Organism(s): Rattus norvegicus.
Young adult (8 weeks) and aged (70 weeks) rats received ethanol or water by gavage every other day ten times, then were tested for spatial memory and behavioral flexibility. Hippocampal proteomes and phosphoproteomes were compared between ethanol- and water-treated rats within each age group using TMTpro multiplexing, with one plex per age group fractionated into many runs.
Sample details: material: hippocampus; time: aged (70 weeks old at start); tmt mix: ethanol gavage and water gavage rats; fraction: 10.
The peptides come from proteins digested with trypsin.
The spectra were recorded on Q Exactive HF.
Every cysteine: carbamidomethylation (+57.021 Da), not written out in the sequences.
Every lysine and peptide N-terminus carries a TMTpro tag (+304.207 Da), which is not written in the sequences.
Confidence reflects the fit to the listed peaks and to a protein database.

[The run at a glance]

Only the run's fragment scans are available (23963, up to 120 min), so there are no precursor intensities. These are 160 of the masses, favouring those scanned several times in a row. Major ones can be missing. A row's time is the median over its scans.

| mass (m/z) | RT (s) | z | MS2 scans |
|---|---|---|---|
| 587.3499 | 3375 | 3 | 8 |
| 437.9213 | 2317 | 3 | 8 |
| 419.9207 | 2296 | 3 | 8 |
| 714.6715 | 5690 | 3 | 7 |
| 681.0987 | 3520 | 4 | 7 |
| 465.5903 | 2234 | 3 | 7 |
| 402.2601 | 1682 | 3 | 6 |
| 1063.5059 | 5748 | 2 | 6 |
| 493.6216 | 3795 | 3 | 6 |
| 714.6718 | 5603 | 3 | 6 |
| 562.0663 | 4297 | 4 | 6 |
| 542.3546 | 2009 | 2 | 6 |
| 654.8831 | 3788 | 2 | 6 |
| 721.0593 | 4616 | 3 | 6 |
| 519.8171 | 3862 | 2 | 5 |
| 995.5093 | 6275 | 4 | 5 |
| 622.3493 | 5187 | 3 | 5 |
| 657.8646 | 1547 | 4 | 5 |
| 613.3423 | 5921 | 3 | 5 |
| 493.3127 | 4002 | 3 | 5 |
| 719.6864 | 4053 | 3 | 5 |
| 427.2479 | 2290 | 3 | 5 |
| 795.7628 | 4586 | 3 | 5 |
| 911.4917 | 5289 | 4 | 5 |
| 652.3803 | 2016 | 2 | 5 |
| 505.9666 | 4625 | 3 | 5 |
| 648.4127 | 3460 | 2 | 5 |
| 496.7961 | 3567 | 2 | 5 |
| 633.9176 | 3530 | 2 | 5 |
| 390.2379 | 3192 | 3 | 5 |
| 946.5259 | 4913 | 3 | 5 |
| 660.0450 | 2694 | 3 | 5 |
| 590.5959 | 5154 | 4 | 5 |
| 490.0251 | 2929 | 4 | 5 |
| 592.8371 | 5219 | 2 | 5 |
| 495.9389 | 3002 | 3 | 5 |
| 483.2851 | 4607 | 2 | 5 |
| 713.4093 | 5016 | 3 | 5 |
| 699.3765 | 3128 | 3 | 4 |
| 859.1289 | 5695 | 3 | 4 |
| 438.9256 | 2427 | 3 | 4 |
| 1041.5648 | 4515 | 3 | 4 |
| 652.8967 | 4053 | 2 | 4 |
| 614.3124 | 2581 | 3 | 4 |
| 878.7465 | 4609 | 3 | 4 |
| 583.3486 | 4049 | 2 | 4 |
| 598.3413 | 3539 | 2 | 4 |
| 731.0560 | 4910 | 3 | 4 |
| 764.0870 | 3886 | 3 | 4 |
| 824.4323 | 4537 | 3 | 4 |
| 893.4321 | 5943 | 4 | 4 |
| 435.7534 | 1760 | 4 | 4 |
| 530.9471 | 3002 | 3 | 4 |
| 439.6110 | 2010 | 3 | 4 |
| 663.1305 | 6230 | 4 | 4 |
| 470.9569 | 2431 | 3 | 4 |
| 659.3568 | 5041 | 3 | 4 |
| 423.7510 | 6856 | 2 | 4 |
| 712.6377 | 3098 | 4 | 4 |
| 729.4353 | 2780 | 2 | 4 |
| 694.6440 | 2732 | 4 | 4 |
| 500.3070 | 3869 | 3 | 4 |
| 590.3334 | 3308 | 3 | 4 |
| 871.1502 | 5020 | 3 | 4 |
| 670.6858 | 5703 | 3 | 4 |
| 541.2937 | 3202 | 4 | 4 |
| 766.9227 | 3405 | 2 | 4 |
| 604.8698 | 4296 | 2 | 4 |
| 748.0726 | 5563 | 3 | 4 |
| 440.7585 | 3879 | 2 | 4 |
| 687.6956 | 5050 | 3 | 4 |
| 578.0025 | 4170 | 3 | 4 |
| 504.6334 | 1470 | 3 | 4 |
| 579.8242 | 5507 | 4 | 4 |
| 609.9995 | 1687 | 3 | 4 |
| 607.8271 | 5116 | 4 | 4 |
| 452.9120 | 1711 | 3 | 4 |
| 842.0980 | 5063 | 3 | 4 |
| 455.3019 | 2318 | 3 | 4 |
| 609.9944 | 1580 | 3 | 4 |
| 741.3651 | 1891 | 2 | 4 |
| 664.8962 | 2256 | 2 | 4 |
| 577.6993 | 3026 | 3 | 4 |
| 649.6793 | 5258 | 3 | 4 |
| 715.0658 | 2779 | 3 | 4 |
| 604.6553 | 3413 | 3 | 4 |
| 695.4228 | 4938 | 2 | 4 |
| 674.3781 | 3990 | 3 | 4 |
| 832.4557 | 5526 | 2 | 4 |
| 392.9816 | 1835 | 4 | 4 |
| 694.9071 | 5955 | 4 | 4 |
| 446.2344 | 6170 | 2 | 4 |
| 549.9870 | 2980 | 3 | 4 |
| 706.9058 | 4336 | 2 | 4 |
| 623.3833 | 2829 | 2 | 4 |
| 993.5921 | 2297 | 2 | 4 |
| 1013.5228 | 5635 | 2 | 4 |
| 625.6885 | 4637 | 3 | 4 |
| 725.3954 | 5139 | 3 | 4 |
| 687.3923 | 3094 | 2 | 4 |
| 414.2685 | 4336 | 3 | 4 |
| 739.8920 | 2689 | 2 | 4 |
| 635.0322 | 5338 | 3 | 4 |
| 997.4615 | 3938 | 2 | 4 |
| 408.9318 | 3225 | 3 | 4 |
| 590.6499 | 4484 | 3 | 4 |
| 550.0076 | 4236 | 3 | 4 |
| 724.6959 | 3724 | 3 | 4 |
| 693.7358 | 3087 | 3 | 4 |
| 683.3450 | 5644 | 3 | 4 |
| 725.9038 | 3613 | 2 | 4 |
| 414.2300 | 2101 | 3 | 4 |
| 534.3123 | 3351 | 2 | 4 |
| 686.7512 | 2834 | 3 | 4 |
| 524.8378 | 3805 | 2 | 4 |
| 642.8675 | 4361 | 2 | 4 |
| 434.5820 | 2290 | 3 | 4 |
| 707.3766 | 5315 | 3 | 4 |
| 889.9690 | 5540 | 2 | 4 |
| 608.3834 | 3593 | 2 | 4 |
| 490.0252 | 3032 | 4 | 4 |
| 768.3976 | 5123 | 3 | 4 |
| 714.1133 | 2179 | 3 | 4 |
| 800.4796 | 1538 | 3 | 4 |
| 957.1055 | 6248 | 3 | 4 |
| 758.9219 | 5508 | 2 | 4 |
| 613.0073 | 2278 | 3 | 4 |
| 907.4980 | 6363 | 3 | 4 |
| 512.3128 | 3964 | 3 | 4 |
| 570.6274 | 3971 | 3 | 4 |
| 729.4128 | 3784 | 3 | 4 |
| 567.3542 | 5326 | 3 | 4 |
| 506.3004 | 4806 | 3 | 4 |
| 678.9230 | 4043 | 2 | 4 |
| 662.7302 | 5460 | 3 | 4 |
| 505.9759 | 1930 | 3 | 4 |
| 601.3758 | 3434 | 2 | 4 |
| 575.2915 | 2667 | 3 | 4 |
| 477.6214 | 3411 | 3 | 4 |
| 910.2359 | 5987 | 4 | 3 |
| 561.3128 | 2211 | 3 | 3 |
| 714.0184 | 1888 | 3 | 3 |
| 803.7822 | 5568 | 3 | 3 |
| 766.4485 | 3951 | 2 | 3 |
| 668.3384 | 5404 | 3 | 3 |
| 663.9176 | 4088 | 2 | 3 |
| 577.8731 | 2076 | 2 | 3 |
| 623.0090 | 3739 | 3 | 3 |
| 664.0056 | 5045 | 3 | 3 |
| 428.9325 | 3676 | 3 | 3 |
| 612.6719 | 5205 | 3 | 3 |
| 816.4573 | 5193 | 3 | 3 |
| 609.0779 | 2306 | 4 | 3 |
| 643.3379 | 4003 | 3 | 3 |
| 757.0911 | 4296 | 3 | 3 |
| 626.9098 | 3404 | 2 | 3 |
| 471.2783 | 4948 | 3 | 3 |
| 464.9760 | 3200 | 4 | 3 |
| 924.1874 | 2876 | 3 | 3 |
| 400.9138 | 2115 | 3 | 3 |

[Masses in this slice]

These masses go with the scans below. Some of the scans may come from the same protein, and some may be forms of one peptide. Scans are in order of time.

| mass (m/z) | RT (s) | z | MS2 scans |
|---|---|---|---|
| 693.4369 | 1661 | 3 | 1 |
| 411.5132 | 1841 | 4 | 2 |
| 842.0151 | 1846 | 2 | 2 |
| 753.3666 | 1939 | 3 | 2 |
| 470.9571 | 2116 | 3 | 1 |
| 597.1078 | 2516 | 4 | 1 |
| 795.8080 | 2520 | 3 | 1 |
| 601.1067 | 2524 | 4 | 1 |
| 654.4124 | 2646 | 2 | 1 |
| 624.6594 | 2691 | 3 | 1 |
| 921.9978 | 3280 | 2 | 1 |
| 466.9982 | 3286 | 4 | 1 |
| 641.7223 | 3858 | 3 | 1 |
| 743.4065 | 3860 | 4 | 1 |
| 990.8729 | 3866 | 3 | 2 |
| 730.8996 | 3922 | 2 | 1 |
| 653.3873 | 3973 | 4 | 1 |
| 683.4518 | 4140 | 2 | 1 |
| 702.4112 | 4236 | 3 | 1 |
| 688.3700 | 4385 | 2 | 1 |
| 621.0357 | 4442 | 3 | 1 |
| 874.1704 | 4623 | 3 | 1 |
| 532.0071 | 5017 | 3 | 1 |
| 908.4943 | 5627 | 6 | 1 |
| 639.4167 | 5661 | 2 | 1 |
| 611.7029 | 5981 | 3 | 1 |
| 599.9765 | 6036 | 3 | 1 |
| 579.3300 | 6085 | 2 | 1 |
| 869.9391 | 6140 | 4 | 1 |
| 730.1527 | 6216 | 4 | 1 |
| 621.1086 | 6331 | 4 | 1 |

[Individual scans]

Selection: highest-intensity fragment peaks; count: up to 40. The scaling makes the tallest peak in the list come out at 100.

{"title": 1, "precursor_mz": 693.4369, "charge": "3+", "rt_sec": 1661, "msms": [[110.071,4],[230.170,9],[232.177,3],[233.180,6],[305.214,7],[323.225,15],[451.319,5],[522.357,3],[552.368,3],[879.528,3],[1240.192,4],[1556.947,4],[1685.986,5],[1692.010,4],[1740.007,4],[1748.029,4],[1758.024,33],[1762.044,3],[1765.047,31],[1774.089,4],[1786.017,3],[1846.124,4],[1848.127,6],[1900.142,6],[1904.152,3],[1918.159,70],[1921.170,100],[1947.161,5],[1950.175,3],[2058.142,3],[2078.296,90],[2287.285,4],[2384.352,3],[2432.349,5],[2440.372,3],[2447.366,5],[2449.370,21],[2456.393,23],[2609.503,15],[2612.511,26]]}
Assignment: KKEEEAK
Estimated confidence: 90%
Alternatives: n/a
Protein: NudC domain containing 3 (Nudcd3, A0A8I6A4I4)
Fragment annotation:
| m/z | ion |
|---|---|
| 305.214 | tag ion |
| 451.319 | y1 |
| 522.357 | y2 |
| 1556.947 | b5 |
| 2078.296 | precursor |

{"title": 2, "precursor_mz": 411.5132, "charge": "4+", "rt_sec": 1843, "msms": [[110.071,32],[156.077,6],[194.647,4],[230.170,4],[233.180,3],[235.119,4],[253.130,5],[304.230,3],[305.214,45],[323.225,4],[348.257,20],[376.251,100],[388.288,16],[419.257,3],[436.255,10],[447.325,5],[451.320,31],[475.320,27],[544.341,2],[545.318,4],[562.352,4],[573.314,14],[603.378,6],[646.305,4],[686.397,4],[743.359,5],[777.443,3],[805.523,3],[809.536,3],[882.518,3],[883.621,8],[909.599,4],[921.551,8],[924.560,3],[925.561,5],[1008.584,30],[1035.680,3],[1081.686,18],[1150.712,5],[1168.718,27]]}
Assignment: AVSDT[Dehydrated]KK
Estimated confidence: 55%
Alternatives: AVSD[Dehydrated]TKK (25%); AVS[Dehydrated]DTKK (5%)
Protein: Syntaxin-1A (Stx1a, P32851) (or a close relative)
Fragment annotation under the best match:
| m/z | ion |
|---|---|
| 305.214 | tag ion |
| 348.257 | a1 |
| 376.251 | b1 |
| 447.325 | a2 |
| 451.320 | y1 |
| 475.320 | b2 |
| 544.341 | b3-H2O |
| 562.352 | b3 |
| 883.621 | y2 |
| 1081.686 | y4 |
| 1150.712 | y5-H2O |
| 1168.718 | y5 |

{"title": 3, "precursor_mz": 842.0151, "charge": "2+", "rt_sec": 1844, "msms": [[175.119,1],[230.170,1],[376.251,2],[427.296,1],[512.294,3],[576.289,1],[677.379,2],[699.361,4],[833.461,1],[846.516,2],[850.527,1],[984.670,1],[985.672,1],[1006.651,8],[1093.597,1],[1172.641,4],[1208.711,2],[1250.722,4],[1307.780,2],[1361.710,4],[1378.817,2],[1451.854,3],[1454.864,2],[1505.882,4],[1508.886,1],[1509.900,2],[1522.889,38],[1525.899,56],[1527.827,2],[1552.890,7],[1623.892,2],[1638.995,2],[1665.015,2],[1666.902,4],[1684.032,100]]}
Assignment: AVSDTKK + a sodium ion in place of a proton (+21.982 Da) (site open)
Estimated confidence: 40%
Alternatives: n/a
Protein: Syntaxin-1A (Stx1a, P32851) (or a close relative), if the peptide is right
Fragment annotation:
| m/z | ion |
|---|---|
| 376.251 | b1 |
| 699.361 | b4 |
| 984.670 | y3 |
| 985.672 | y3+i |
| 1208.711 | y5 |
| 1307.780 | y6 |

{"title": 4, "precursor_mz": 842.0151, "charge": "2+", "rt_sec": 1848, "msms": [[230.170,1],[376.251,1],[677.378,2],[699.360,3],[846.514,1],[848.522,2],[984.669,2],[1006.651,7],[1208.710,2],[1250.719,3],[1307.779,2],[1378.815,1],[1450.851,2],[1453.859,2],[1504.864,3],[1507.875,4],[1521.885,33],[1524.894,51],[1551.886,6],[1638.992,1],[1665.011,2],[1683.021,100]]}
Assignment: AVSDTKK with a sodium ion in place of a proton (+21.982 Da) (unlocalised)
Estimated confidence: 40%
Alternatives: n/a
Protein: Syntaxin-1A (Stx1a, P32851) (or a close relative), if the peptide is right
Fragment annotation:
| m/z | ion |
|---|---|
| 376.251 | b1 |
| 699.360 | b4 |
| 984.669 | y3 |
| 1208.710 | y5 |
| 1307.779 | y6 |
| 1683.021 | precursor |

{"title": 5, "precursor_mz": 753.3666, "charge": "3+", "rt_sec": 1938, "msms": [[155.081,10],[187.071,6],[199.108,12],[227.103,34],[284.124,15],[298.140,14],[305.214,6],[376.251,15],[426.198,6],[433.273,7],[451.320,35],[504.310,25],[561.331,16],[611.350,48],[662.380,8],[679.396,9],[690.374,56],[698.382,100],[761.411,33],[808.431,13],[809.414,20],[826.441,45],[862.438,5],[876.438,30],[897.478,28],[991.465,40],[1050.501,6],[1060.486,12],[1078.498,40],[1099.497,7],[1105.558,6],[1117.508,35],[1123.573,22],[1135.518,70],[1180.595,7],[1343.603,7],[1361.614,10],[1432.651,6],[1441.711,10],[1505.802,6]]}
Assignment: AGAGEADDSGPEAQSCK
Estimated confidence: 99%
Alternatives: n/a
Protein: Rho guanine nucleotide exchange factor 4 (Arhgef4, D3ZKB4)
Fragment annotation:
| m/z | ion |
|---|---|
| 155.081 | int(GP) |
| 187.071 | int(GE) |
| 199.108 | int(PE-CO) |
| 227.103 | int(PE) |
| 284.124 | int(GPE) |
| 298.140 | int(PEA) |
| 305.214 | tag ion |
| 376.251 | b1 |
| 426.198 | int(PEAQ) |
| 433.273 | b2 |
| 451.320 | y1 |
| 504.310 | b3 |
| 561.331 | b4 |
| 611.350 | y2 |
| 662.380 | a5 |
| 690.374 | b5 |
| 698.382 | y3 |
| 761.411 | b6 |
| 808.431 | y4-H2O |
| 809.414 | y4-NH3 |
| 826.441 | y4 |
| 876.438 | b7 |
| 897.478 | y5 |
| 991.465 | b8 |
| 1050.501 | a9 |
| 1060.486 | b9-H2O |
| 1078.498 | b9 |
| 1105.558 | y7-H2O |
| 1117.508 | b10-H2O |
| 1123.573 | y7 |
| 1135.518 | b10 |
| 1180.595 | y8 |
| 1343.603 | b12-H2O |
| 1361.614 | b12 |
| 1432.651 | b13 |

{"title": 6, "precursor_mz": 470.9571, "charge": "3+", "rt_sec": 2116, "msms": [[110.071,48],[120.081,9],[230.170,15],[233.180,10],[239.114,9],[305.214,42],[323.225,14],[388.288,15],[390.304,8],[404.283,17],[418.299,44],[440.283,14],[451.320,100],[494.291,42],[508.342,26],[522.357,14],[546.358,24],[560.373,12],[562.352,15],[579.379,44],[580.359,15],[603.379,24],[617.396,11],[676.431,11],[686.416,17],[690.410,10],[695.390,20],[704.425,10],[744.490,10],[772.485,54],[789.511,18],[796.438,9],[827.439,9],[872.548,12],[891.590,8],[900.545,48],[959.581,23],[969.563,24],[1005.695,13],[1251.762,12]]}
Assignment: LQGTQGAK
Estimated confidence: 99%
Alternatives: n/a
Protein: Serine/threonine-protein phosphatase 2A 56 kDa regulatory subunit beta isoform (Ppp2r5b, Q80W83)
Fragment annotation:
| m/z | ion |
|---|---|
| 305.214 | tag ion |
| 390.304 | a1 |
| 418.299 | b1 |
| 451.320 | y1 |
| 522.357 | y2 |
| 546.358 | b2 |
| 562.352 | y3-NH3 |
| 579.379 | y3 |
| 603.379 | b3 |
| 676.431 | a4 |
| 686.416 | b4-H2O |
| 690.410 | y4-NH3 |
| 704.425 | b4 |

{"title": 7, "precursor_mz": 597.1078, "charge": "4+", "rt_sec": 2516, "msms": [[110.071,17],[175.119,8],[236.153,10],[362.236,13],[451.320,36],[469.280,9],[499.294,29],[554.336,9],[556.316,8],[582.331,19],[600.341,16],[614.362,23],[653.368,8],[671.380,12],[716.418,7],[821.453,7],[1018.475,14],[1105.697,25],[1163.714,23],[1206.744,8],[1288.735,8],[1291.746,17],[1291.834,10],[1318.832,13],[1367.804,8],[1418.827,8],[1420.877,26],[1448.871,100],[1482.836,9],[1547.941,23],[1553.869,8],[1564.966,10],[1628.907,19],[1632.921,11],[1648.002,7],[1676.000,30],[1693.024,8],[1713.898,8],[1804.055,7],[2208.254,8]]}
Assignment: RKPDTIEVQQMK
Estimated confidence: 99%
Alternatives: n/a
Protein: Moesin (Msn, O35763) (or a close relative)
Fragment annotation:
| m/z | ion |
|---|---|
| 451.320 | y1 |
| 469.280 | y5²⁺ |
| 821.453 | y4-NH3 |
| 1105.697 | b4 |
| 1206.744 | b5 |
| 1420.877 | a7 |
| 1448.871 | b7 |
| 1547.941 | b8 |
| 1648.002 | a9 |
| 1676.000 | b9 |
| 1804.055 | b10 |

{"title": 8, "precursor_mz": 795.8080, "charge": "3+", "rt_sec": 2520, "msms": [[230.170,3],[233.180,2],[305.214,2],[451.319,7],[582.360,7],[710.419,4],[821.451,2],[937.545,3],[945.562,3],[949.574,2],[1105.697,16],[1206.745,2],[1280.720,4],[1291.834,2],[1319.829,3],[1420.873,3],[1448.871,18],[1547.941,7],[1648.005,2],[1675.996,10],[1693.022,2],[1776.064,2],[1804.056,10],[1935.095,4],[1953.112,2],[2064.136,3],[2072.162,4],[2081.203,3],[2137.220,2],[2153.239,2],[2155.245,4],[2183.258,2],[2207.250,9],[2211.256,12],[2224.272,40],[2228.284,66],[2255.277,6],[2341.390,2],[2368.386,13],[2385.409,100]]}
Same neutral mass as scan 7, at another charge and at about the same time. Recurring here: that scan's b4, b5, b7, b8, b9, b10 and y1.
Assignment: RKPDTIEVQQMK
Estimated confidence: 99%
Alternatives: n/a
Protein: Moesin (Msn, O35763) (or a close relative)
Fragment annotation:
| m/z | ion |
|---|---|
| 305.214 | tag ion |
| 451.319 | y1 |
| 582.360 | y2 |
| 710.419 | y3 |
| 821.451 | y4-NH3 |
| 937.545 | y5 |
| 1105.697 | b4 |
| 1206.745 | b5 |
| 1280.720 | y8 |
| 1291.834 | a6 |
| 1319.829 | b6 |
| 1420.873 | a7 |
| 1448.871 | b7 |
| 1547.941 | b8 |
| 1648.005 | a9 |
| 1675.996 | b9 |
| 1776.064 | a10 |
| 1804.056 | b10 |
| 1935.095 | b11 |
| 2385.409 | precursor |

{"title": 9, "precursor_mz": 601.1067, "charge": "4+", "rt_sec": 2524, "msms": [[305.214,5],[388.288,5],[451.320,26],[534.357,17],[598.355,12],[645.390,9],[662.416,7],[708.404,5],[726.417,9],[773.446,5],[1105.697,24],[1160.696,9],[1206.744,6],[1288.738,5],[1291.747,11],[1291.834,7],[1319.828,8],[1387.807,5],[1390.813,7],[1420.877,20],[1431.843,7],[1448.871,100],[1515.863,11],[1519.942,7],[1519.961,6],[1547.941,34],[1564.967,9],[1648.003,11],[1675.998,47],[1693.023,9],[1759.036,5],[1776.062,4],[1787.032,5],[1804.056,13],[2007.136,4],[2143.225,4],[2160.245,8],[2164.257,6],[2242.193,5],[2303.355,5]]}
Compared with scan 8, this peptide measures about 16.00 Da heavier. The peaks in common include that scan's b4, b5, b6, b7, b8, b9, b10 and y1. Moved by the same mass: that scan's y2 to 598.355, y3 to 726.417.
Assignment: RKPDTIEVQQM[Oxidation]K
Estimated confidence: 99%
Alternatives: n/a
Protein: Moesin (Msn, O35763) (or a close relative)
Fragment annotation:
| m/z | ion |
|---|---|
| 305.214 | tag ion |
| 451.320 | y1 |
| 534.357 | y2-CH4SO |
| 598.355 | y2 |
| 645.390 | int(KPD) |
| 662.416 | y3-CH4SO |
| 708.404 | y3-H2O |
| 726.417 | y3 |
| 1105.697 | b4 |
| 1206.744 | b5 |
| 1291.834 | a6 |
| 1319.828 | b6 |
| 1420.877 | a7 |
| 1431.843 | b7-NH3 |
| 1448.871 | b7 |
| 1519.942 | a8 |
| 1547.941 | b8 |
| 1648.003 | a9 |
| 1675.998 | b9 |
| 1776.062 | a10 |
| 1787.032 | b10-NH3 |
| 1804.056 | b10 |

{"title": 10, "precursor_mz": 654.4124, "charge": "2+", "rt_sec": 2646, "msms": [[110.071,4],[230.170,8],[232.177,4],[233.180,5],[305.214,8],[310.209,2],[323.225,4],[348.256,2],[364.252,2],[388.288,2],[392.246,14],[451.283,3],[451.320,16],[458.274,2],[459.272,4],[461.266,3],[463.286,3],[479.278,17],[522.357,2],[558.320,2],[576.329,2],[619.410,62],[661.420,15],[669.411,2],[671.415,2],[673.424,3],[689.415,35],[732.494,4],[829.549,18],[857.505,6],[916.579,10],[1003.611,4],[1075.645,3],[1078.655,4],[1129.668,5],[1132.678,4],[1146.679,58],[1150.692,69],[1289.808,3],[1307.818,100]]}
Assignment: SSPLPAK
Estimated confidence: 99%
Alternatives: n/a
Protein: BAI1-associated protein 3 (Baiap3, A0ABK0LCH6)
Fragment annotation:
| m/z | ion |
|---|---|
| 305.214 | tag ion |
| 364.252 | a1 |
| 392.246 | b1 |
| 451.283 | a2 |
| 451.320 | y1 |
| 461.266 | b2-H2O |
| 479.278 | b2 |
| 522.357 | y2 |
| 558.320 | b3-H2O |
| 576.329 | b3 |
| 619.410 | y3 |
| 661.420 | a4 |
| 689.415 | b4 |
| 732.494 | y4 |
| 829.549 | y5 |
| 857.505 | b6 |
| 916.579 | y6 |
| 1307.818 | precursor |

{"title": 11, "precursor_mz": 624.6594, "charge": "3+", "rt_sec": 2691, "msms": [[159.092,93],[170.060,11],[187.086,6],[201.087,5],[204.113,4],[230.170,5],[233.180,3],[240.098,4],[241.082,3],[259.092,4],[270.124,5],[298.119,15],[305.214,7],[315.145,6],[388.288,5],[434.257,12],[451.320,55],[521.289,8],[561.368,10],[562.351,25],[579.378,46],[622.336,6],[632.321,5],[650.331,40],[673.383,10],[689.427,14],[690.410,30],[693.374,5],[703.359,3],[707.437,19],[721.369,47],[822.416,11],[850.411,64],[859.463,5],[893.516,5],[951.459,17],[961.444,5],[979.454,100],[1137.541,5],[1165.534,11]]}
Assignment: ESEAEEWQQK
Estimated confidence: 99%
Alternatives: n/a
Protein: a variant or close relative of Moesin (Msn, O35763)
Fragment annotation:
| m/z | ion |
|---|---|
| 159.092 | imm. W |
| 201.087 | int(EA) |
| 241.082 | int(EE-H2O) |
| 259.092 | int(EE) |
| 305.214 | tag ion |
| 315.145 | int(WQ) |
| 434.257 | b1 |
| 451.320 | y1 |
| 521.289 | b2 |
| 561.368 | y2-H2O |
| 562.351 | y2-NH3 |
| 579.378 | y2 |
| 622.336 | a3 |
| 632.321 | b3-H2O |
| 650.331 | b3 |
| 689.427 | y3-H2O |
| 690.410 | y3-NH3 |
| 693.374 | a4 |
| 703.359 | b4-H2O |
| 707.437 | y3 |
| 721.369 | b4 |
| 822.416 | a5 |
| 850.411 | b5 |
| 893.516 | y4 |
| 951.459 | a6 |
| 961.444 | b6-H2O |
| 979.454 | b6 |
| 1137.541 | a7 |
| 1165.534 | b7 |

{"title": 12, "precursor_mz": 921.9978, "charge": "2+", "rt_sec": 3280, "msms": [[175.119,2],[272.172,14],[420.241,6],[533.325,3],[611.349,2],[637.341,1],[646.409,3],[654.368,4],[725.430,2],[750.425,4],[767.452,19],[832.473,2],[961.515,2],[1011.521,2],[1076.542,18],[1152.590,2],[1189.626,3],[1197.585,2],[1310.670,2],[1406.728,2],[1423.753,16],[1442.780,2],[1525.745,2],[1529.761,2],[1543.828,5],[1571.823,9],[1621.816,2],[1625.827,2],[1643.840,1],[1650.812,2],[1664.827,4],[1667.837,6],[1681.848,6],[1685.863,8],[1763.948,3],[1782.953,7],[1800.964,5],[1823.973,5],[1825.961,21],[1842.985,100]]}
Assignment: DLLGEEDIPREPR
Estimated confidence: 99%
Alternatives: n/a
Protein: Disks large homolog 4 (Dlg4, P31016)
Fragment annotation:
| m/z | ion |
|---|---|
| 175.119 | y1 |
| 272.172 | y2 |
| 420.241 | b1 |
| 533.325 | b2 |
| 637.341 | y5-NH3 |
| 646.409 | b3 |
| 654.368 | y5 |
| 750.425 | y6-NH3 |
| 767.452 | y6 |
| 832.473 | b5 |
| 961.515 | b6 |
| 1011.521 | y8 |
| 1076.542 | b7 |
| 1189.626 | b8 |
| 1197.585 | y10 |
| 1310.670 | y11 |
| 1406.728 | y12-NH3 |
| 1423.753 | y12 |
| 1442.780 | b10 |
| 1543.828 | a11 |
| 1571.823 | b11 |
| 1842.985 | precursor |

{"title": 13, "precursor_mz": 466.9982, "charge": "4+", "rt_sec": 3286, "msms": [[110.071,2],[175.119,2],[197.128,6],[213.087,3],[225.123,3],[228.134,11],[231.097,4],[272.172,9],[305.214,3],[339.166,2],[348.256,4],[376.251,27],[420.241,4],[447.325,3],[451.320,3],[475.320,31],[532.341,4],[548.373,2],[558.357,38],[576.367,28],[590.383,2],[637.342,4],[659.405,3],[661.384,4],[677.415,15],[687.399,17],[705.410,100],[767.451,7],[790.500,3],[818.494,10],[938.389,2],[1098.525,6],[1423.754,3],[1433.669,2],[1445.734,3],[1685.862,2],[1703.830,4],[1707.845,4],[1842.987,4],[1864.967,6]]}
Assignment: DLLGEEDIPREPR and a sodium ion in place of a proton (+21.982 Da), position not fixed by the fragments
Estimated confidence: 40%
Alternatives: n/a
Protein: Disks large homolog 4 (Dlg4, P31016), if the peptide is right
Fragment annotation:
| m/z | ion |
|---|---|
| 175.119 | y1 |
| 272.172 | y2 |
| 305.214 | tag ion |
| 420.241 | b1 |
| 637.342 | y5-NH3 |
| 767.451 | y6 |
| 1098.525 | b7 |
| 1445.734 | y12 |
| 1864.967 | precursor |

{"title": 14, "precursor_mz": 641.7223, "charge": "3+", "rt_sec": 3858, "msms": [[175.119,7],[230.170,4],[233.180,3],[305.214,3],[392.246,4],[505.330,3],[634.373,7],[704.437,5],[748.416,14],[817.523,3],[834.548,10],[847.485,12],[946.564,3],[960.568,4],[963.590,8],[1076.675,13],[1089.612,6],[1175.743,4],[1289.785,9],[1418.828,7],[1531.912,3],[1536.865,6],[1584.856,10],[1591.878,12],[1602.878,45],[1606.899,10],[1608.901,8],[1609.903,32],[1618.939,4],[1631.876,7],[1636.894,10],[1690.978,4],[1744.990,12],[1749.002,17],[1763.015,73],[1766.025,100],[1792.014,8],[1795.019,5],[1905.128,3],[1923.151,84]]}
Assignment: SLENVLEINKR
Estimated confidence: 99%
Alternatives: n/a
Protein: Disks large homolog 4 (Dlg4, P31016)
Fragment annotation:
| m/z | ion |
|---|---|
| 175.119 | y1 |
| 305.214 | tag ion |
| 392.246 | b1 |
| 505.330 | b2 |
| 634.373 | b3 |
| 704.437 | y3-NH3 |
| 748.416 | b4 |
| 817.523 | y4-NH3 |
| 834.548 | y4 |
| 847.485 | b5 |
| 946.564 | y5-NH3 |
| 960.568 | b6 |
| 963.590 | y5 |
| 1076.675 | y6 |
| 1089.612 | b7 |
| 1175.743 | y7 |
| 1289.785 | y8 |
| 1418.828 | y9 |
| 1531.912 | y10 |
| 1923.151 | precursor |

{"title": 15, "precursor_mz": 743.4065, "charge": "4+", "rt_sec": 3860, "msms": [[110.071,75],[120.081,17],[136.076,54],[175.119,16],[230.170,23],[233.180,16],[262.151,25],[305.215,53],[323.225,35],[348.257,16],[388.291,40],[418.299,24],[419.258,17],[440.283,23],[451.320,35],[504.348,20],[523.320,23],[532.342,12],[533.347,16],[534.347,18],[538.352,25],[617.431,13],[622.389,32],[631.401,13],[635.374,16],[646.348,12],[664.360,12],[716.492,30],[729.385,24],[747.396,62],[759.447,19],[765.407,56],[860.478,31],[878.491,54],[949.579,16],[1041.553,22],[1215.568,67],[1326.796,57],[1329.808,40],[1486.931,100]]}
Assignment: SGGGTTLYVLAKPSSPEVSGPDSR
Estimated confidence: 90%
Alternatives: n/a
Protein: Tyrosine-protein phosphatase non-receptor type substrate 1 (Sirpa, P97710)
Fragment annotation:
| m/z | ion |
|---|---|
| 136.076 | imm. Y |
| 175.119 | y1 |
| 262.151 | y2 |
| 305.215 | tag ion |
| 617.431 | int(LAK) |
| 646.348 | b5-H2O |
| 664.360 | b5 |
| 747.396 | b6-H2O |
| 765.407 | b6 |
| 860.478 | b7-H2O |
| 878.491 | b7 |
| 1041.553 | b8 |

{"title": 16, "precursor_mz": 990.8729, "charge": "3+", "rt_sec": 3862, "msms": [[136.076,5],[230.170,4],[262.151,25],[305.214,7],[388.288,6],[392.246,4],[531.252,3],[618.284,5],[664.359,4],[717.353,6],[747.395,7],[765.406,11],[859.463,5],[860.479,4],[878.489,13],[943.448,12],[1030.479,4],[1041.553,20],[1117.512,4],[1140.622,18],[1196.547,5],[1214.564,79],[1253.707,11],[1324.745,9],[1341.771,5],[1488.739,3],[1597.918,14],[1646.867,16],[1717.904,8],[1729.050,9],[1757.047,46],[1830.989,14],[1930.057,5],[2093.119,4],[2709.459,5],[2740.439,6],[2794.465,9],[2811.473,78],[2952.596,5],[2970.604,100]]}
The same neutral mass as scan 15, in a different charge state and at about the same time. The peaks in common include that scan's b5, b6, b7, b8 and y2.
Assignment: SGGGTTLYVLAKPSSPEVSGPDSR
Estimated confidence: 99%
Alternatives: n/a
Protein: Tyrosine-protein phosphatase non-receptor type substrate 1 (Sirpa, P97710)
Fragment annotation:
| m/z | ion |
|---|---|
| 136.076 | imm. Y |
| 262.151 | y2 |
| 305.214 | tag ion |
| 392.246 | b1 |
| 531.252 | y5 |
| 618.284 | y6 |
| 664.359 | b5 |
| 717.353 | y7 |
| 747.395 | b6-H2O |
| 765.406 | b6 |
| 859.463 | y14²⁺ |
| 860.479 | b7-H2O |
| 878.489 | b7 |
| 943.448 | y9 |
| 1030.479 | y10 |
| 1041.553 | b8 |
| 1117.512 | y11 |
| 1140.622 | b9 |
| 1196.547 | y12-H2O |
| 1214.564 | y12 |
| 1253.707 | b10 |
| 1324.745 | b11 |
| 1646.867 | y13 |
| 1717.904 | y14 |
| 1729.050 | a12 |
| 1757.047 | b12 |
| 1830.989 | y15 |
| 1930.057 | y16 |
| 2093.119 | y17 |
| 2709.459 | b22 |
| 2970.604 | precursor |

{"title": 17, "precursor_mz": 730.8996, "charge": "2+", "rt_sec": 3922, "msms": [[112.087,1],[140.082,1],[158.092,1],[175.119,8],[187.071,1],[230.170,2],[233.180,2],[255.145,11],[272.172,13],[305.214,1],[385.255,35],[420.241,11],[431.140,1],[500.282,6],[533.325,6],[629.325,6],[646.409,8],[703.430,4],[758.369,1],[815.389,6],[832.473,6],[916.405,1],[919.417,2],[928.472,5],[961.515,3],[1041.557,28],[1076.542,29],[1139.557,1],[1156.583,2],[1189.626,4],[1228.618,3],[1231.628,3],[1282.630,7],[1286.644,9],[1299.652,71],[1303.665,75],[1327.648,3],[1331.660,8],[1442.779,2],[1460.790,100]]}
Relative to scan 12, this peptide measures about 382.20 Da lighter. Shared peaks include that scan's b2, b3, b5, b6, b7, b8, y1 and y2. Moved by the same mass: scan 12's y6 to 385.255 (y3 here), y8 to 629.325 (y5 here), y10 to 815.389 (y7 here), y11 to 928.472 (y8 here), y12 to 1041.557 (y9 here).
Assignment: DLLGEEDIPR
Estimated confidence: 99%
Alternatives: n/a
Protein: Disks large homolog 4 (Dlg4, P31016)
Fragment annotation:
| m/z | ion |
|---|---|
| 112.087 | imm. R-NH3 |
| 158.092 | y1-NH3 |
| 175.119 | y1 |
| 255.145 | y2-NH3 |
| 272.172 | y2 |
| 305.214 | tag ion |
| 385.255 | y3 |
| 420.241 | b1 |
| 431.140 | int(GEED) |
| 500.282 | y4 |
| 533.325 | b2 |
| 629.325 | y5 |
| 646.409 | b3 |
| 703.430 | b4 |
| 758.369 | y6 |
| 815.389 | y7 |
| 832.473 | b5 |
| 928.472 | y8 |
| 961.515 | b6 |
| 1041.557 | y9 |
| 1076.542 | b7 |
| 1189.626 | b8 |
| 1460.790 | precursor |

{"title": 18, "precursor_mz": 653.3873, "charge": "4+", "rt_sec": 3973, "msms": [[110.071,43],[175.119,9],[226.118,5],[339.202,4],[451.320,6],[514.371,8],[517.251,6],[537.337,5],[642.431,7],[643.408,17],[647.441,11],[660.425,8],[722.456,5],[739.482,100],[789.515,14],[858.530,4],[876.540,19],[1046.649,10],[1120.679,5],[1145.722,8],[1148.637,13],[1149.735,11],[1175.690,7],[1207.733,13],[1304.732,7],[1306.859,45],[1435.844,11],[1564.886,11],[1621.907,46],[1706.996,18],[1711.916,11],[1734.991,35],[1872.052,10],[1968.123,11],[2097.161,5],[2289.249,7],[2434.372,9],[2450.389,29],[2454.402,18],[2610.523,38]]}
Assignment: Q[Ammonia-loss]VKPYVEEGLHPQIIIR
Estimated confidence: 70%
Alternatives: n/a
Protein: T-complex protein 1 subunit eta (Cct7, A0A8I6AR12), if the peptide is right
Fragment annotation:
| m/z | ion |
|---|---|
| 110.071 | imm. H |
| 175.119 | y1 |
| 226.118 | int(PQ) |
| 339.202 | int(PQI) |
| 514.371 | y4 |
| 642.431 | y5 |
| 722.456 | y6-NH3 |
| 739.482 | y6 |
| 876.540 | y7 |
| 1046.649 | y9 |
| 1175.690 | y10 |
| 1207.733 | b5 |
| 1304.732 | y11 |
| 1435.844 | b7 |
| 1564.886 | b8 |
| 1621.907 | b9 |
| 1706.996 | a10 |
| 1734.991 | b10 |
| 1872.052 | b11 |
| 2097.161 | b13 |
| 2610.523 | precursor |

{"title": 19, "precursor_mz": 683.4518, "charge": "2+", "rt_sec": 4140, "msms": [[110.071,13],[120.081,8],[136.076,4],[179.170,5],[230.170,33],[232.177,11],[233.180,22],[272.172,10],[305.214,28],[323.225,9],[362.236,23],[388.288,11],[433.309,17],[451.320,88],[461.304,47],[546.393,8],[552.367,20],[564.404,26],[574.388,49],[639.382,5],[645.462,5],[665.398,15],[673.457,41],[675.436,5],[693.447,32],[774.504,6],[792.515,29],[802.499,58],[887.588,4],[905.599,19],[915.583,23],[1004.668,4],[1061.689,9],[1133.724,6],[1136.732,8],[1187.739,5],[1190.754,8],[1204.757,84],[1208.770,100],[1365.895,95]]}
Assignment: GVIVELK
Estimated confidence: 99%
Alternatives: n/a
Protein: Glycine cleavage system P protein (Gldc, A0A8I6AWV3)
Fragment annotation:
| m/z | ion |
|---|---|
| 305.214 | tag ion |
| 362.236 | b1 |
| 433.309 | a2 |
| 451.320 | y1 |
| 461.304 | b2 |
| 546.393 | a3 |
| 564.404 | y2 |
| 574.388 | b3 |
| 645.462 | a4 |
| 673.457 | b4 |
| 675.436 | y3-H2O |
| 693.447 | y3 |
| 774.504 | y4-H2O |
| 792.515 | y4 |
| 802.499 | b5 |
| 887.588 | y5-H2O |
| 905.599 | y5 |
| 915.583 | b6 |
| 1004.668 | y6 |
| 1365.895 | precursor |

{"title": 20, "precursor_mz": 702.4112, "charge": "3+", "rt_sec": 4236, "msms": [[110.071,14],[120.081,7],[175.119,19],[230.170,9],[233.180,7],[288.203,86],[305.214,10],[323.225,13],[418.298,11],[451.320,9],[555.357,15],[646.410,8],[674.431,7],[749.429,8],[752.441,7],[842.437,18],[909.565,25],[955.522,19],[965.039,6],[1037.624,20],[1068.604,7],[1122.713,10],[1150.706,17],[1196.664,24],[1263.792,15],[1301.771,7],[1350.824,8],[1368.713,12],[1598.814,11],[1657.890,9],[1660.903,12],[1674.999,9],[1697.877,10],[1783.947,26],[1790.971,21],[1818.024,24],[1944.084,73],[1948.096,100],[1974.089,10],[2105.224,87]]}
Assignment: KGDQILSVN[Ammonia-loss]GVDLR
Estimated confidence: 70%
Alternatives: n/a
Protein: Disks large homolog 4 (Dlg4, P31016), if the peptide is right
Fragment annotation:
| m/z | ion |
|---|---|
| 175.119 | y1 |
| 288.203 | y2 |
| 305.214 | tag ion |
| 842.437 | y8 |
| 909.565 | b3 |
| 955.522 | y9 |
| 1037.624 | b4 |
| 1068.604 | y10 |
| 1122.713 | a5 |
| 1150.706 | b5 |
| 1196.664 | y11 |
| 1263.792 | b6 |
| 1350.824 | b7 |
| 1368.713 | y13 |
| 1818.024 | b12 |
| 2105.224 | precursor |

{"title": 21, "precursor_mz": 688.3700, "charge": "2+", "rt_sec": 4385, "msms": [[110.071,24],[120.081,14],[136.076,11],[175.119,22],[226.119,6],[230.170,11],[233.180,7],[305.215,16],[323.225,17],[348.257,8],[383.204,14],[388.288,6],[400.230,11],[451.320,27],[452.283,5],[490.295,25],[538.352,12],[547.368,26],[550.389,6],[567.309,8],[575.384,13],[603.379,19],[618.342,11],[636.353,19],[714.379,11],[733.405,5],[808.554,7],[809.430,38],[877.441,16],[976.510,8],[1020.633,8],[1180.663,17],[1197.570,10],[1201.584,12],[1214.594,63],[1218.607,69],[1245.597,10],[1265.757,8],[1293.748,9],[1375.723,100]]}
Assignment: FDFYVPQR
Estimated confidence: 99%
Alternatives: n/a
Protein: Out at first protein homolog (Oaf, Q6AYE5)
Fragment annotation:
| m/z | ion |
|---|---|
| 120.081 | imm. F |
| 136.076 | imm. Y |
| 175.119 | y1 |
| 305.215 | tag ion |
| 383.204 | y3-NH3 |
| 400.230 | y3 |
| 452.283 | b1 |
| 567.309 | b2 |
| 714.379 | b3 |
| 809.430 | y6 |
| 877.441 | b4 |
| 976.510 | b5 |

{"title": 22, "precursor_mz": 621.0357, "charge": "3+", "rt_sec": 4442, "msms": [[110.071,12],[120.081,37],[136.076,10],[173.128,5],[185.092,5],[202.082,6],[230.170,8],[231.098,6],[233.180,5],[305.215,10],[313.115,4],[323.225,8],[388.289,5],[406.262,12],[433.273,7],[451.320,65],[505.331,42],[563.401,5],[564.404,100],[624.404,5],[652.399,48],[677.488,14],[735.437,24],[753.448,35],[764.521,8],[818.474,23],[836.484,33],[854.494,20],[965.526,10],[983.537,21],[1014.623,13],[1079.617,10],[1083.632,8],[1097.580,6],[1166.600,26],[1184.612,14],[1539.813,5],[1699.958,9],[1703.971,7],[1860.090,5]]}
Assignment: TVFTTENSILK
Estimated confidence: 99%
Alternatives: n/a
Protein: CTP synthase 2 (Ctps2, Q5U2N0)
Fragment annotation:
| m/z | ion |
|---|---|
| 120.081 | imm. F |
| 202.082 | int(NS) |
| 231.098 | int(TE) |
| 305.215 | tag ion |
| 406.262 | b1 |
| 451.320 | y1 |
| 505.331 | b2 |
| 564.404 | y2 |
| 624.404 | a3 |
| 652.399 | b3 |
| 677.488 | y3 |
| 735.437 | b4-H2O |
| 753.448 | b4 |
| 764.521 | y4 |
| 836.484 | b5-H2O |
| 854.494 | b5 |
| 965.526 | b6-H2O |
| 983.537 | b6 |
| 1097.580 | b7 |
| 1166.600 | b8-H2O |
| 1184.612 | b8 |

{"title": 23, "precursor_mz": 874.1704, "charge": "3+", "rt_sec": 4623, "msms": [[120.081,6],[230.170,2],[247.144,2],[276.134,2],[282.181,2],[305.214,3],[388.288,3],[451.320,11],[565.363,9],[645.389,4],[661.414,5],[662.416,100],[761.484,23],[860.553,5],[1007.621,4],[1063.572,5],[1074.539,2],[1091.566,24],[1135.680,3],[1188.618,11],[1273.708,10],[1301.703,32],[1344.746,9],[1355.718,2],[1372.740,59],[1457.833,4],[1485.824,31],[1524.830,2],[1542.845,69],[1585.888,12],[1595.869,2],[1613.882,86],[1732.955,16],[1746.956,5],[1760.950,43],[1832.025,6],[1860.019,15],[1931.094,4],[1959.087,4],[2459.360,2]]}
Assignment: RSPESTEPLALGAFVVPNK
Estimated confidence: 98%
Alternatives: n/a
Protein: Exo/endonuclease G (Exog, A0ABK0LY75)
Fragment annotation:
| m/z | ion |
|---|---|
| 120.081 | imm. F |
| 247.144 | int(FV) |
| 276.134 | int(GAF) |
| 282.181 | int(PLA) |
| 305.214 | tag ion |
| 451.320 | y1 |
| 565.363 | y2 |
| 662.416 | y3 |
| 761.484 | y4 |
| 860.553 | y5 |
| 1007.621 | y6 |
| 1063.572 | a7 |
| 1074.539 | b7-NH3 |
| 1091.566 | b7 |
| 1135.680 | y8 |
| 1188.618 | b8 |
| 1273.708 | a9 |
| 1301.703 | b9 |
| 1344.746 | a10 |
| 1355.718 | b10-NH3 |
| 1372.740 | b10 |
| 1457.833 | a11 |
| 1485.824 | b11 |
| 1524.830 | b12-H2O |
| 1542.845 | b12 |
| 1585.888 | a13 |
| 1595.869 | b13-H2O |
| 1613.882 | b13 |
| 1732.955 | a14 |
| 1760.950 | b14 |
| 1832.025 | a15 |
| 1860.019 | b15 |
| 1931.094 | a16 |
| 1959.087 | b16 |

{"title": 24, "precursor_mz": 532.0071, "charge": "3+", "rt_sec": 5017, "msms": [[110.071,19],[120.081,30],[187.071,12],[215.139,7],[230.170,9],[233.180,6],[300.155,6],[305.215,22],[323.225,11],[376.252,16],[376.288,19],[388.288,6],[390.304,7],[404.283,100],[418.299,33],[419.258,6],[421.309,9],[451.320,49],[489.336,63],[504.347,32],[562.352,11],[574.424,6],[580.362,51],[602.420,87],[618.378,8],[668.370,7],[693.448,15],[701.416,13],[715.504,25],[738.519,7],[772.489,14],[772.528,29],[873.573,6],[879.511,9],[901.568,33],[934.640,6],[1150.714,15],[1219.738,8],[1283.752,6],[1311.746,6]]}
Assignment: ALILGELEK
Estimated confidence: 99%
Alternatives: n/a
Protein: Out at first protein homolog (Oaf, Q6AYE5)
Fragment annotation:
| m/z | ion |
|---|---|
| 187.071 | int(GE) |
| 300.155 | int(LGE) |
| 305.215 | tag ion |
| 376.252 | b1 |
| 451.320 | y1 |
| 489.336 | b2 |
| 562.352 | y2-H2O |
| 574.424 | a3 |
| 580.362 | y2 |
| 602.420 | b3 |
| 693.448 | y3 |
| 715.504 | b4 |
| 772.528 | b5 |
| 873.573 | a6 |
| 879.511 | y5 |
| 901.568 | b6 |

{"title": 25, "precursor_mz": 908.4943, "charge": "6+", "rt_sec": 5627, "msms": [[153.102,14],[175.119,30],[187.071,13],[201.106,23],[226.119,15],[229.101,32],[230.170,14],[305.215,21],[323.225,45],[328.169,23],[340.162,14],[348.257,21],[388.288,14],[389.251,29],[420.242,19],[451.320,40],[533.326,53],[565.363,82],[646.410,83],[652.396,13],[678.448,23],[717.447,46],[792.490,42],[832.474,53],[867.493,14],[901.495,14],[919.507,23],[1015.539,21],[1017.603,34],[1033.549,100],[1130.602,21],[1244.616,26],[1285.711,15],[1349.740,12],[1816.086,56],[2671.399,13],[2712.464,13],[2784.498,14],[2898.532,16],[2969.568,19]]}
Assignment: not identified

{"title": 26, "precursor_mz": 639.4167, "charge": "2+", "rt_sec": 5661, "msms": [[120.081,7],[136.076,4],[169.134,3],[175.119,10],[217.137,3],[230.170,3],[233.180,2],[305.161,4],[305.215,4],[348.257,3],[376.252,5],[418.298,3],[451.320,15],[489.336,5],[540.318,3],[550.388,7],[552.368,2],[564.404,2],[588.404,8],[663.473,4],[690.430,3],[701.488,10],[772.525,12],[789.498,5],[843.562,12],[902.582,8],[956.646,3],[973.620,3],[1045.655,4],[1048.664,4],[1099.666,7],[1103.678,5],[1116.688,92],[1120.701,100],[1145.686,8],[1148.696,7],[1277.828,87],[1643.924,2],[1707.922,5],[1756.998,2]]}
Assignment: AIVLAAIFR
Estimated confidence: 99%
Alternatives: n/a
Protein: ATP-dependent RNA helicase DHX30 (Dhx30, Q5BJS0)
Fragment annotation:
| m/z | ion |
|---|---|
| 120.081 | imm. F |
| 175.119 | y1 |
| 305.161 | y2-NH3 |
| 305.215 | tag ion |
| 348.257 | a1 |
| 376.252 | b1 |
| 489.336 | b2 |
| 588.404 | b3 |
| 690.430 | y6 |
| 701.488 | b4 |
| 772.525 | b5 |
| 789.498 | y7 |
| 843.562 | b6 |
| 902.582 | y8 |
| 956.646 | b7 |
| 1277.828 | precursor |

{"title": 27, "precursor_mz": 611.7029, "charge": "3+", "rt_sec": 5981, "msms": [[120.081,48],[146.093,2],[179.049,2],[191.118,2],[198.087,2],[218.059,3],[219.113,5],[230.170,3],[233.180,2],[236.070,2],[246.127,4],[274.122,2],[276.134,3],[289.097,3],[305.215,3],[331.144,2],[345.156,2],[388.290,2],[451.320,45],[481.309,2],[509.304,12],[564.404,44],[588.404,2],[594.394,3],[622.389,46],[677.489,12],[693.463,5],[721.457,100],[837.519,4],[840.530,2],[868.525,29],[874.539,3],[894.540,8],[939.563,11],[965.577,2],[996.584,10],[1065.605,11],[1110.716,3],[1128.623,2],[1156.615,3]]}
Assignment: GFLVFAGCLLK
Estimated confidence: 99%
Alternatives: n/a
Protein: D-beta-hydroxybutyrate dehydrogenase, mitochondrial (Bdh1, P29147)
Fragment annotation:
| m/z | ion |
|---|---|
| 120.081 | imm. F |
| 191.118 | int(FA-CO) |
| 218.059 | int(GC) |
| 219.113 | int(FA) |
| 246.127 | int(CL-CO) |
| 274.122 | int(CL) |
| 276.134 | int(FAG) |
| 289.097 | int(AGC) |
| 305.215 | tag ion |
| 331.144 | int(GCL) |
| 451.320 | y1 |
| 481.309 | a2 |
| 509.304 | b2 |
| 564.404 | y2 |
| 594.394 | a3 |
| 622.389 | b3 |
| 677.489 | y3 |
| 693.463 | a4 |
| 721.457 | b4 |
| 837.519 | y4 |
| 840.530 | a5 |
| 868.525 | b5 |
| 894.540 | y5 |
| 939.563 | b6 |
| 965.577 | y6 |
| 996.584 | b7 |
| 1128.623 | a8 |
| 1156.615 | b8 |

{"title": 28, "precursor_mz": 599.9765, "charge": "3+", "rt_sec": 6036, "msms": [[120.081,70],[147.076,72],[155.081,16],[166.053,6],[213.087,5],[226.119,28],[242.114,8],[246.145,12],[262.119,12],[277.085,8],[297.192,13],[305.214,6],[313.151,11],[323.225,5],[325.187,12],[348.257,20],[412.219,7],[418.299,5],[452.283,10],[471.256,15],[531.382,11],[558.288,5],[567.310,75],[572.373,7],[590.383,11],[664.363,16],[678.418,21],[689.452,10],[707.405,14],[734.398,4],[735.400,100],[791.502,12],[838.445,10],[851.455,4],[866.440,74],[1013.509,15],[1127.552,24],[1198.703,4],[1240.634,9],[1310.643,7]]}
Assignment: FDPAMFNISPGAVQ
Estimated confidence: 99%
Alternatives: n/a
Protein: NudC domain containing 3 (Nudcd3, A0A8I6A4I4)
Fragment annotation:
| m/z | ion |
|---|---|
| 120.081 | imm. F |
| 147.076 | y1 |
| 155.081 | int(PG) |
| 213.087 | int(DP) |
| 226.119 | int(PGA) |
| 242.114 | int(SPG) |
| 246.145 | y2 |
| 262.119 | int(FN) |
| 305.214 | tag ion |
| 313.151 | int(SPGA) |
| 325.187 | int(PGAV) |
| 412.219 | int(NISP) |
| 452.283 | b1 |
| 471.256 | y5 |
| 558.288 | y6 |
| 567.310 | b2 |
| 664.363 | b3 |
| 707.405 | a4 |
| 735.400 | b4 |
| 838.445 | a5 |
| 866.440 | b5 |
| 1013.509 | b6 |
| 1127.552 | b7 |
| 1240.634 | b8 |
| 1310.643 | b9-NH3 |

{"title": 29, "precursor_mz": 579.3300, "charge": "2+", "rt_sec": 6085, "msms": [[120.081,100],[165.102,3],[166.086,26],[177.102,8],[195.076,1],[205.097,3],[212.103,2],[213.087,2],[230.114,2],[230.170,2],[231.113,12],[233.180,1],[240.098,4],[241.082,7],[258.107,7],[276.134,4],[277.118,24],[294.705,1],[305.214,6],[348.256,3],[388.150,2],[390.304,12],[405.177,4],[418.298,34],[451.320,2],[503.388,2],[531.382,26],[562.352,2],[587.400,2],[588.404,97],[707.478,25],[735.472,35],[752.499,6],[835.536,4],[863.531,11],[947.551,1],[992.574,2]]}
Assignment: LLGFQEF
Estimated confidence: 99%
Alternatives: n/a
Protein: Exo/endonuclease G (Exog, A0ABK0LY75)
Fragment annotation:
| m/z | ion |
|---|---|
| 120.081 | imm. F |
| 166.086 | y1 |
| 177.102 | int(GF-CO) |
| 205.097 | int(GF) |
| 230.114 | int(QE-CO) |
| 240.098 | int(QE-H2O) |
| 258.107 | int(QE) |
| 276.134 | int(FQ) |
| 277.118 | y2-H2O |
| 305.214 | tag ion |
| 390.304 | a1 |
| 405.177 | y3-H2O |
| 418.298 | b1 |
| 503.388 | a2 |
| 531.382 | b2 |
| 588.404 | b3 |
| 707.478 | a4 |
| 735.472 | b4 |
| 835.536 | a5 |
| 863.531 | b5 |
| 992.574 | b6 |

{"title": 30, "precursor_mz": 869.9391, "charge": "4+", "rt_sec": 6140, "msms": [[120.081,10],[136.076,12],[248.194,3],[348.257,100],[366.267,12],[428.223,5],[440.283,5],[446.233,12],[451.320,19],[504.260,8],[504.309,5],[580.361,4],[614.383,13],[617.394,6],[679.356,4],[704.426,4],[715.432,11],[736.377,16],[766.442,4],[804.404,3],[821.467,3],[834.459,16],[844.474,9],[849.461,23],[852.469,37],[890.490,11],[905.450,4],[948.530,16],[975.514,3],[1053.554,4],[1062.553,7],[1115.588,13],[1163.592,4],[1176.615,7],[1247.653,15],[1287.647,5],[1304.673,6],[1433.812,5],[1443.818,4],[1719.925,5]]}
Assignment: GMWGLVNNAGISTFGEVEFTSMETYK
Estimated confidence: 99%
Alternatives: n/a
Protein: D-beta-hydroxybutyrate dehydrogenase, mitochondrial (Bdh1, P29147)
Fragment annotation:
| m/z | ion |
|---|---|
| 120.081 | imm. F |
| 136.076 | imm. Y |
| 451.320 | y1 |
| 614.383 | y2 |
| 679.356 | b3 |
| 715.432 | y3 |
| 736.377 | b4 |
| 821.467 | a5 |
| 844.474 | y4 |
| 849.461 | b5 |
| 948.530 | b6 |
| 975.514 | y5 |
| 1163.592 | y7 |
| 1176.615 | b8 |
| 1247.653 | b9 |
| 1287.647 | b10-NH3 |
| 1304.673 | b10 |

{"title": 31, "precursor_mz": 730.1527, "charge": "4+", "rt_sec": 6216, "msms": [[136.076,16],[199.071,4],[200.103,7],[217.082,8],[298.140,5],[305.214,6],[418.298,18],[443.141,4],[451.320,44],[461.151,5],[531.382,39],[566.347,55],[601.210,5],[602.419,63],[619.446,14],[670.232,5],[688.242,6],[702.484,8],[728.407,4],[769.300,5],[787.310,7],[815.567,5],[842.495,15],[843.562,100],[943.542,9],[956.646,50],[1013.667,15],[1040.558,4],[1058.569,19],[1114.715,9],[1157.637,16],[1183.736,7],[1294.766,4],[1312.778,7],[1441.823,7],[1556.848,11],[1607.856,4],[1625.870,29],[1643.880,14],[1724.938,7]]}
Assignment: LLAQLLGTSEEDSVVDTIYDK
Estimated confidence: 99%
Alternatives: n/a
Protein: MYG1 exonuclease (Myg1, Q641W2)
Fragment annotation:
| m/z | ion |
|---|---|
| 136.076 | imm. Y |
| 199.071 | int(SE-H2O) |
| 200.103 | int(AQ) |
| 217.082 | int(SE) |
| 305.214 | tag ion |
| 418.298 | b1 |
| 451.320 | y1 |
| 461.151 | int(SEED) |
| 531.382 | b2 |
| 566.347 | y2 |
| 602.419 | b3 |
| 815.567 | a5 |
| 842.495 | y4 |
| 843.562 | b5 |
| 943.542 | y5 |
| 956.646 | b6 |
| 1013.667 | b7 |
| 1040.558 | y6-H2O |
| 1058.569 | y6 |
| 1114.715 | b8 |
| 1157.637 | y7 |
| 1183.736 | b9-H2O |
| 1312.778 | b10-H2O |
| 1441.823 | b11-H2O |
| 1556.848 | b12-H2O |
| 1643.880 | b13-H2O |

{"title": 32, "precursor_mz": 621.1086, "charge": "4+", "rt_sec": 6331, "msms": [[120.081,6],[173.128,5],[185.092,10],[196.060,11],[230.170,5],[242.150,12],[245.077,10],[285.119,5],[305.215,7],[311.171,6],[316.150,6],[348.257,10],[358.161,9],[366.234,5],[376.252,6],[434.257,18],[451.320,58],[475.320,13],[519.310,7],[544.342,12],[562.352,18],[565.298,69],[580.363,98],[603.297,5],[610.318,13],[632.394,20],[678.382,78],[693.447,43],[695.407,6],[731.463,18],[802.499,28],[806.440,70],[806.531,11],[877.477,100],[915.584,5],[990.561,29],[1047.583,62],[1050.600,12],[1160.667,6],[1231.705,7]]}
Assignment: EMLQALGLASIDELIEK
Estimated confidence: 99%
Alternatives: n/a
Protein: Glycine cleavage system P protein (Gldc, A0A8I6AWV3)
Fragment annotation:
| m/z | ion |
|---|---|
| 242.150 | int(LQ) |
| 245.077 | int(DE) |
| 305.215 | tag ion |
| 316.150 | int(SID) |
| 358.161 | int(IDE) |
| 434.257 | b1 |
| 451.320 | y1 |
| 562.352 | y2-H2O |
| 565.298 | b2 |
| 580.363 | y2 |
| 678.382 | b3 |
| 693.447 | y3 |
| 806.440 | b4 |
| 806.531 | y4 |
| 877.477 | b5 |
| 990.561 | b6 |
| 1047.583 | b7 |
| 1050.600 | y6 |
| 1160.667 | b8 |
| 1231.705 | b9 |

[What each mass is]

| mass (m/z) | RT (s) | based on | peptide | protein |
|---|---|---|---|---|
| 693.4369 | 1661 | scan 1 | KKEEEAK | Nudcd3 |
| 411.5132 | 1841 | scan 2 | AVSDT[Dehydrated]KK (site uncertain) | Stx1a (or a close relative) |
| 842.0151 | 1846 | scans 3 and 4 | AVSDTKK and a sodium ion in place of a proton (+21.982 Da), position not fixed by the fragments (only a guess) | Stx1a (or a close relative), if the peptide is right |
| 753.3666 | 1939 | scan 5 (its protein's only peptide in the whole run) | AGAGEADDSGPEAQSCK | Arhgef4 (rests on one peptide) |
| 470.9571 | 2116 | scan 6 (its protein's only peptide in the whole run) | LQGTQGAK | Ppp2r5b (rests on one peptide) |
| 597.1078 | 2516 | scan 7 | RKPDTIEVQQMK | Msn (or a close relative) |
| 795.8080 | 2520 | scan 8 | RKPDTIEVQQMK | Msn (or a close relative) |
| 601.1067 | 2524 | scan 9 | RKPDTIEVQQM[Oxidation]K | Msn (or a close relative) |
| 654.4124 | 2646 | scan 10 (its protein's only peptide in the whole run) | SSPLPAK | Baiap3 (rests on one peptide) |
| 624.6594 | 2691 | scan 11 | ESEAEEWQQK | a variant or close relative of Msn |
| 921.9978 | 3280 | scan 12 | DLLGEEDIPREPR | Dlg4 |
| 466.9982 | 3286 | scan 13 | DLLGEEDIPREPR plus a sodium ion in place of a proton (+21.982 Da), site not determined (only a guess) | Dlg4, if the peptide is right |
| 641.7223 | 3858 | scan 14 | SLENVLEINKR | Dlg4 |
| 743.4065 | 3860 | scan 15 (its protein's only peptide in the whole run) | SGGGTTLYVLAKPSSPEVSGPDSR | Sirpa (rests on one peptide) |
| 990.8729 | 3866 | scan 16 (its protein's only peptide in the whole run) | SGGGTTLYVLAKPSSPEVSGPDSR | Sirpa (rests on one peptide) |
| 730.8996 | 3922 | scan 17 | DLLGEEDIPR | Dlg4 |
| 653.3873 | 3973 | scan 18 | Q[Ammonia-loss]VKPYVEEGLHPQIIIR (uncertain) | Cct7, if the peptide is right |
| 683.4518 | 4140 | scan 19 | GVIVELK | Gldc |
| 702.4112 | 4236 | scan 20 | KGDQILSVN[Ammonia-loss]GVDLR (uncertain) | Dlg4, if the peptide is right |
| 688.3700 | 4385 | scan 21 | FDFYVPQR | Oaf |
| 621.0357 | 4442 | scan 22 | TVFTTENSILK | Ctps2 |
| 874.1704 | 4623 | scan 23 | RSPESTEPLALGAFVVPNK | Exog |
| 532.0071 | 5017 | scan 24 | ALILGELEK | Oaf |
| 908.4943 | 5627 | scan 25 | unlabelled | - |
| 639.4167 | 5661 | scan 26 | AIVLAAIFR | Dhx30 |
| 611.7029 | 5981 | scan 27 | GFLVFAGCLLK | Bdh1 |
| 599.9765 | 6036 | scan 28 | FDPAMFNISPGAVQ | Nudcd3 |
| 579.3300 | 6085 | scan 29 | LLGFQEF | Exog |
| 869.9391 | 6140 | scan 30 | GMWGLVNNAGISTFGEVEFTSMETYK | Bdh1 |
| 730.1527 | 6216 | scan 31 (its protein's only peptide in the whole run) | LLAQLLGTSEEDSVVDTIYDK | Myg1 (rests on one peptide) |
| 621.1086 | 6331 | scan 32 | EMLQALGLASIDELIEK | Gldc |

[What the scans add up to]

- Scans 1 and 28: 2 peptides of NudC domain containing 3 (Nudcd3, A0A8I6A4I4). These scans cover residues 90-96 and 349-362 of its 363 residues.
- Scans 7, 8, 9 and 11: 2 peptides of Moesin (Msn, O35763) or of its close relatives.
- Scans 12, 14 and 17: 3 peptides of Disks large homolog 4 (Dlg4, P31016). These scans cover residues 300-312 and 654-664 of its 724 residues. Scans 13 and 20 may belong here too.
- Scans 19 and 32: 2 peptides of Glycine cleavage system P protein (Gldc, A0A8I6AWV3). These scans cover residues 81-97 and 245-251 of its 1012 residues.
- Scans 21 and 24: 2 peptides of Out at first protein homolog (Oaf, Q6AYE5). These scans cover residues 96-104 and 266-273 of its 282 residues.
- Scans 23 and 29: 2 peptides of Exo/endonuclease G (Exog, A0ABK0LY75). These scans cover residues 311-329 and 376-382 of its 443 residues.
- Scans 27 and 30: 2 peptides of D-beta-hydroxybutyrate dehydrogenase, mitochondrial (Bdh1, P29147). These scans cover residues 79-89 and 137-162 of its 343 residues.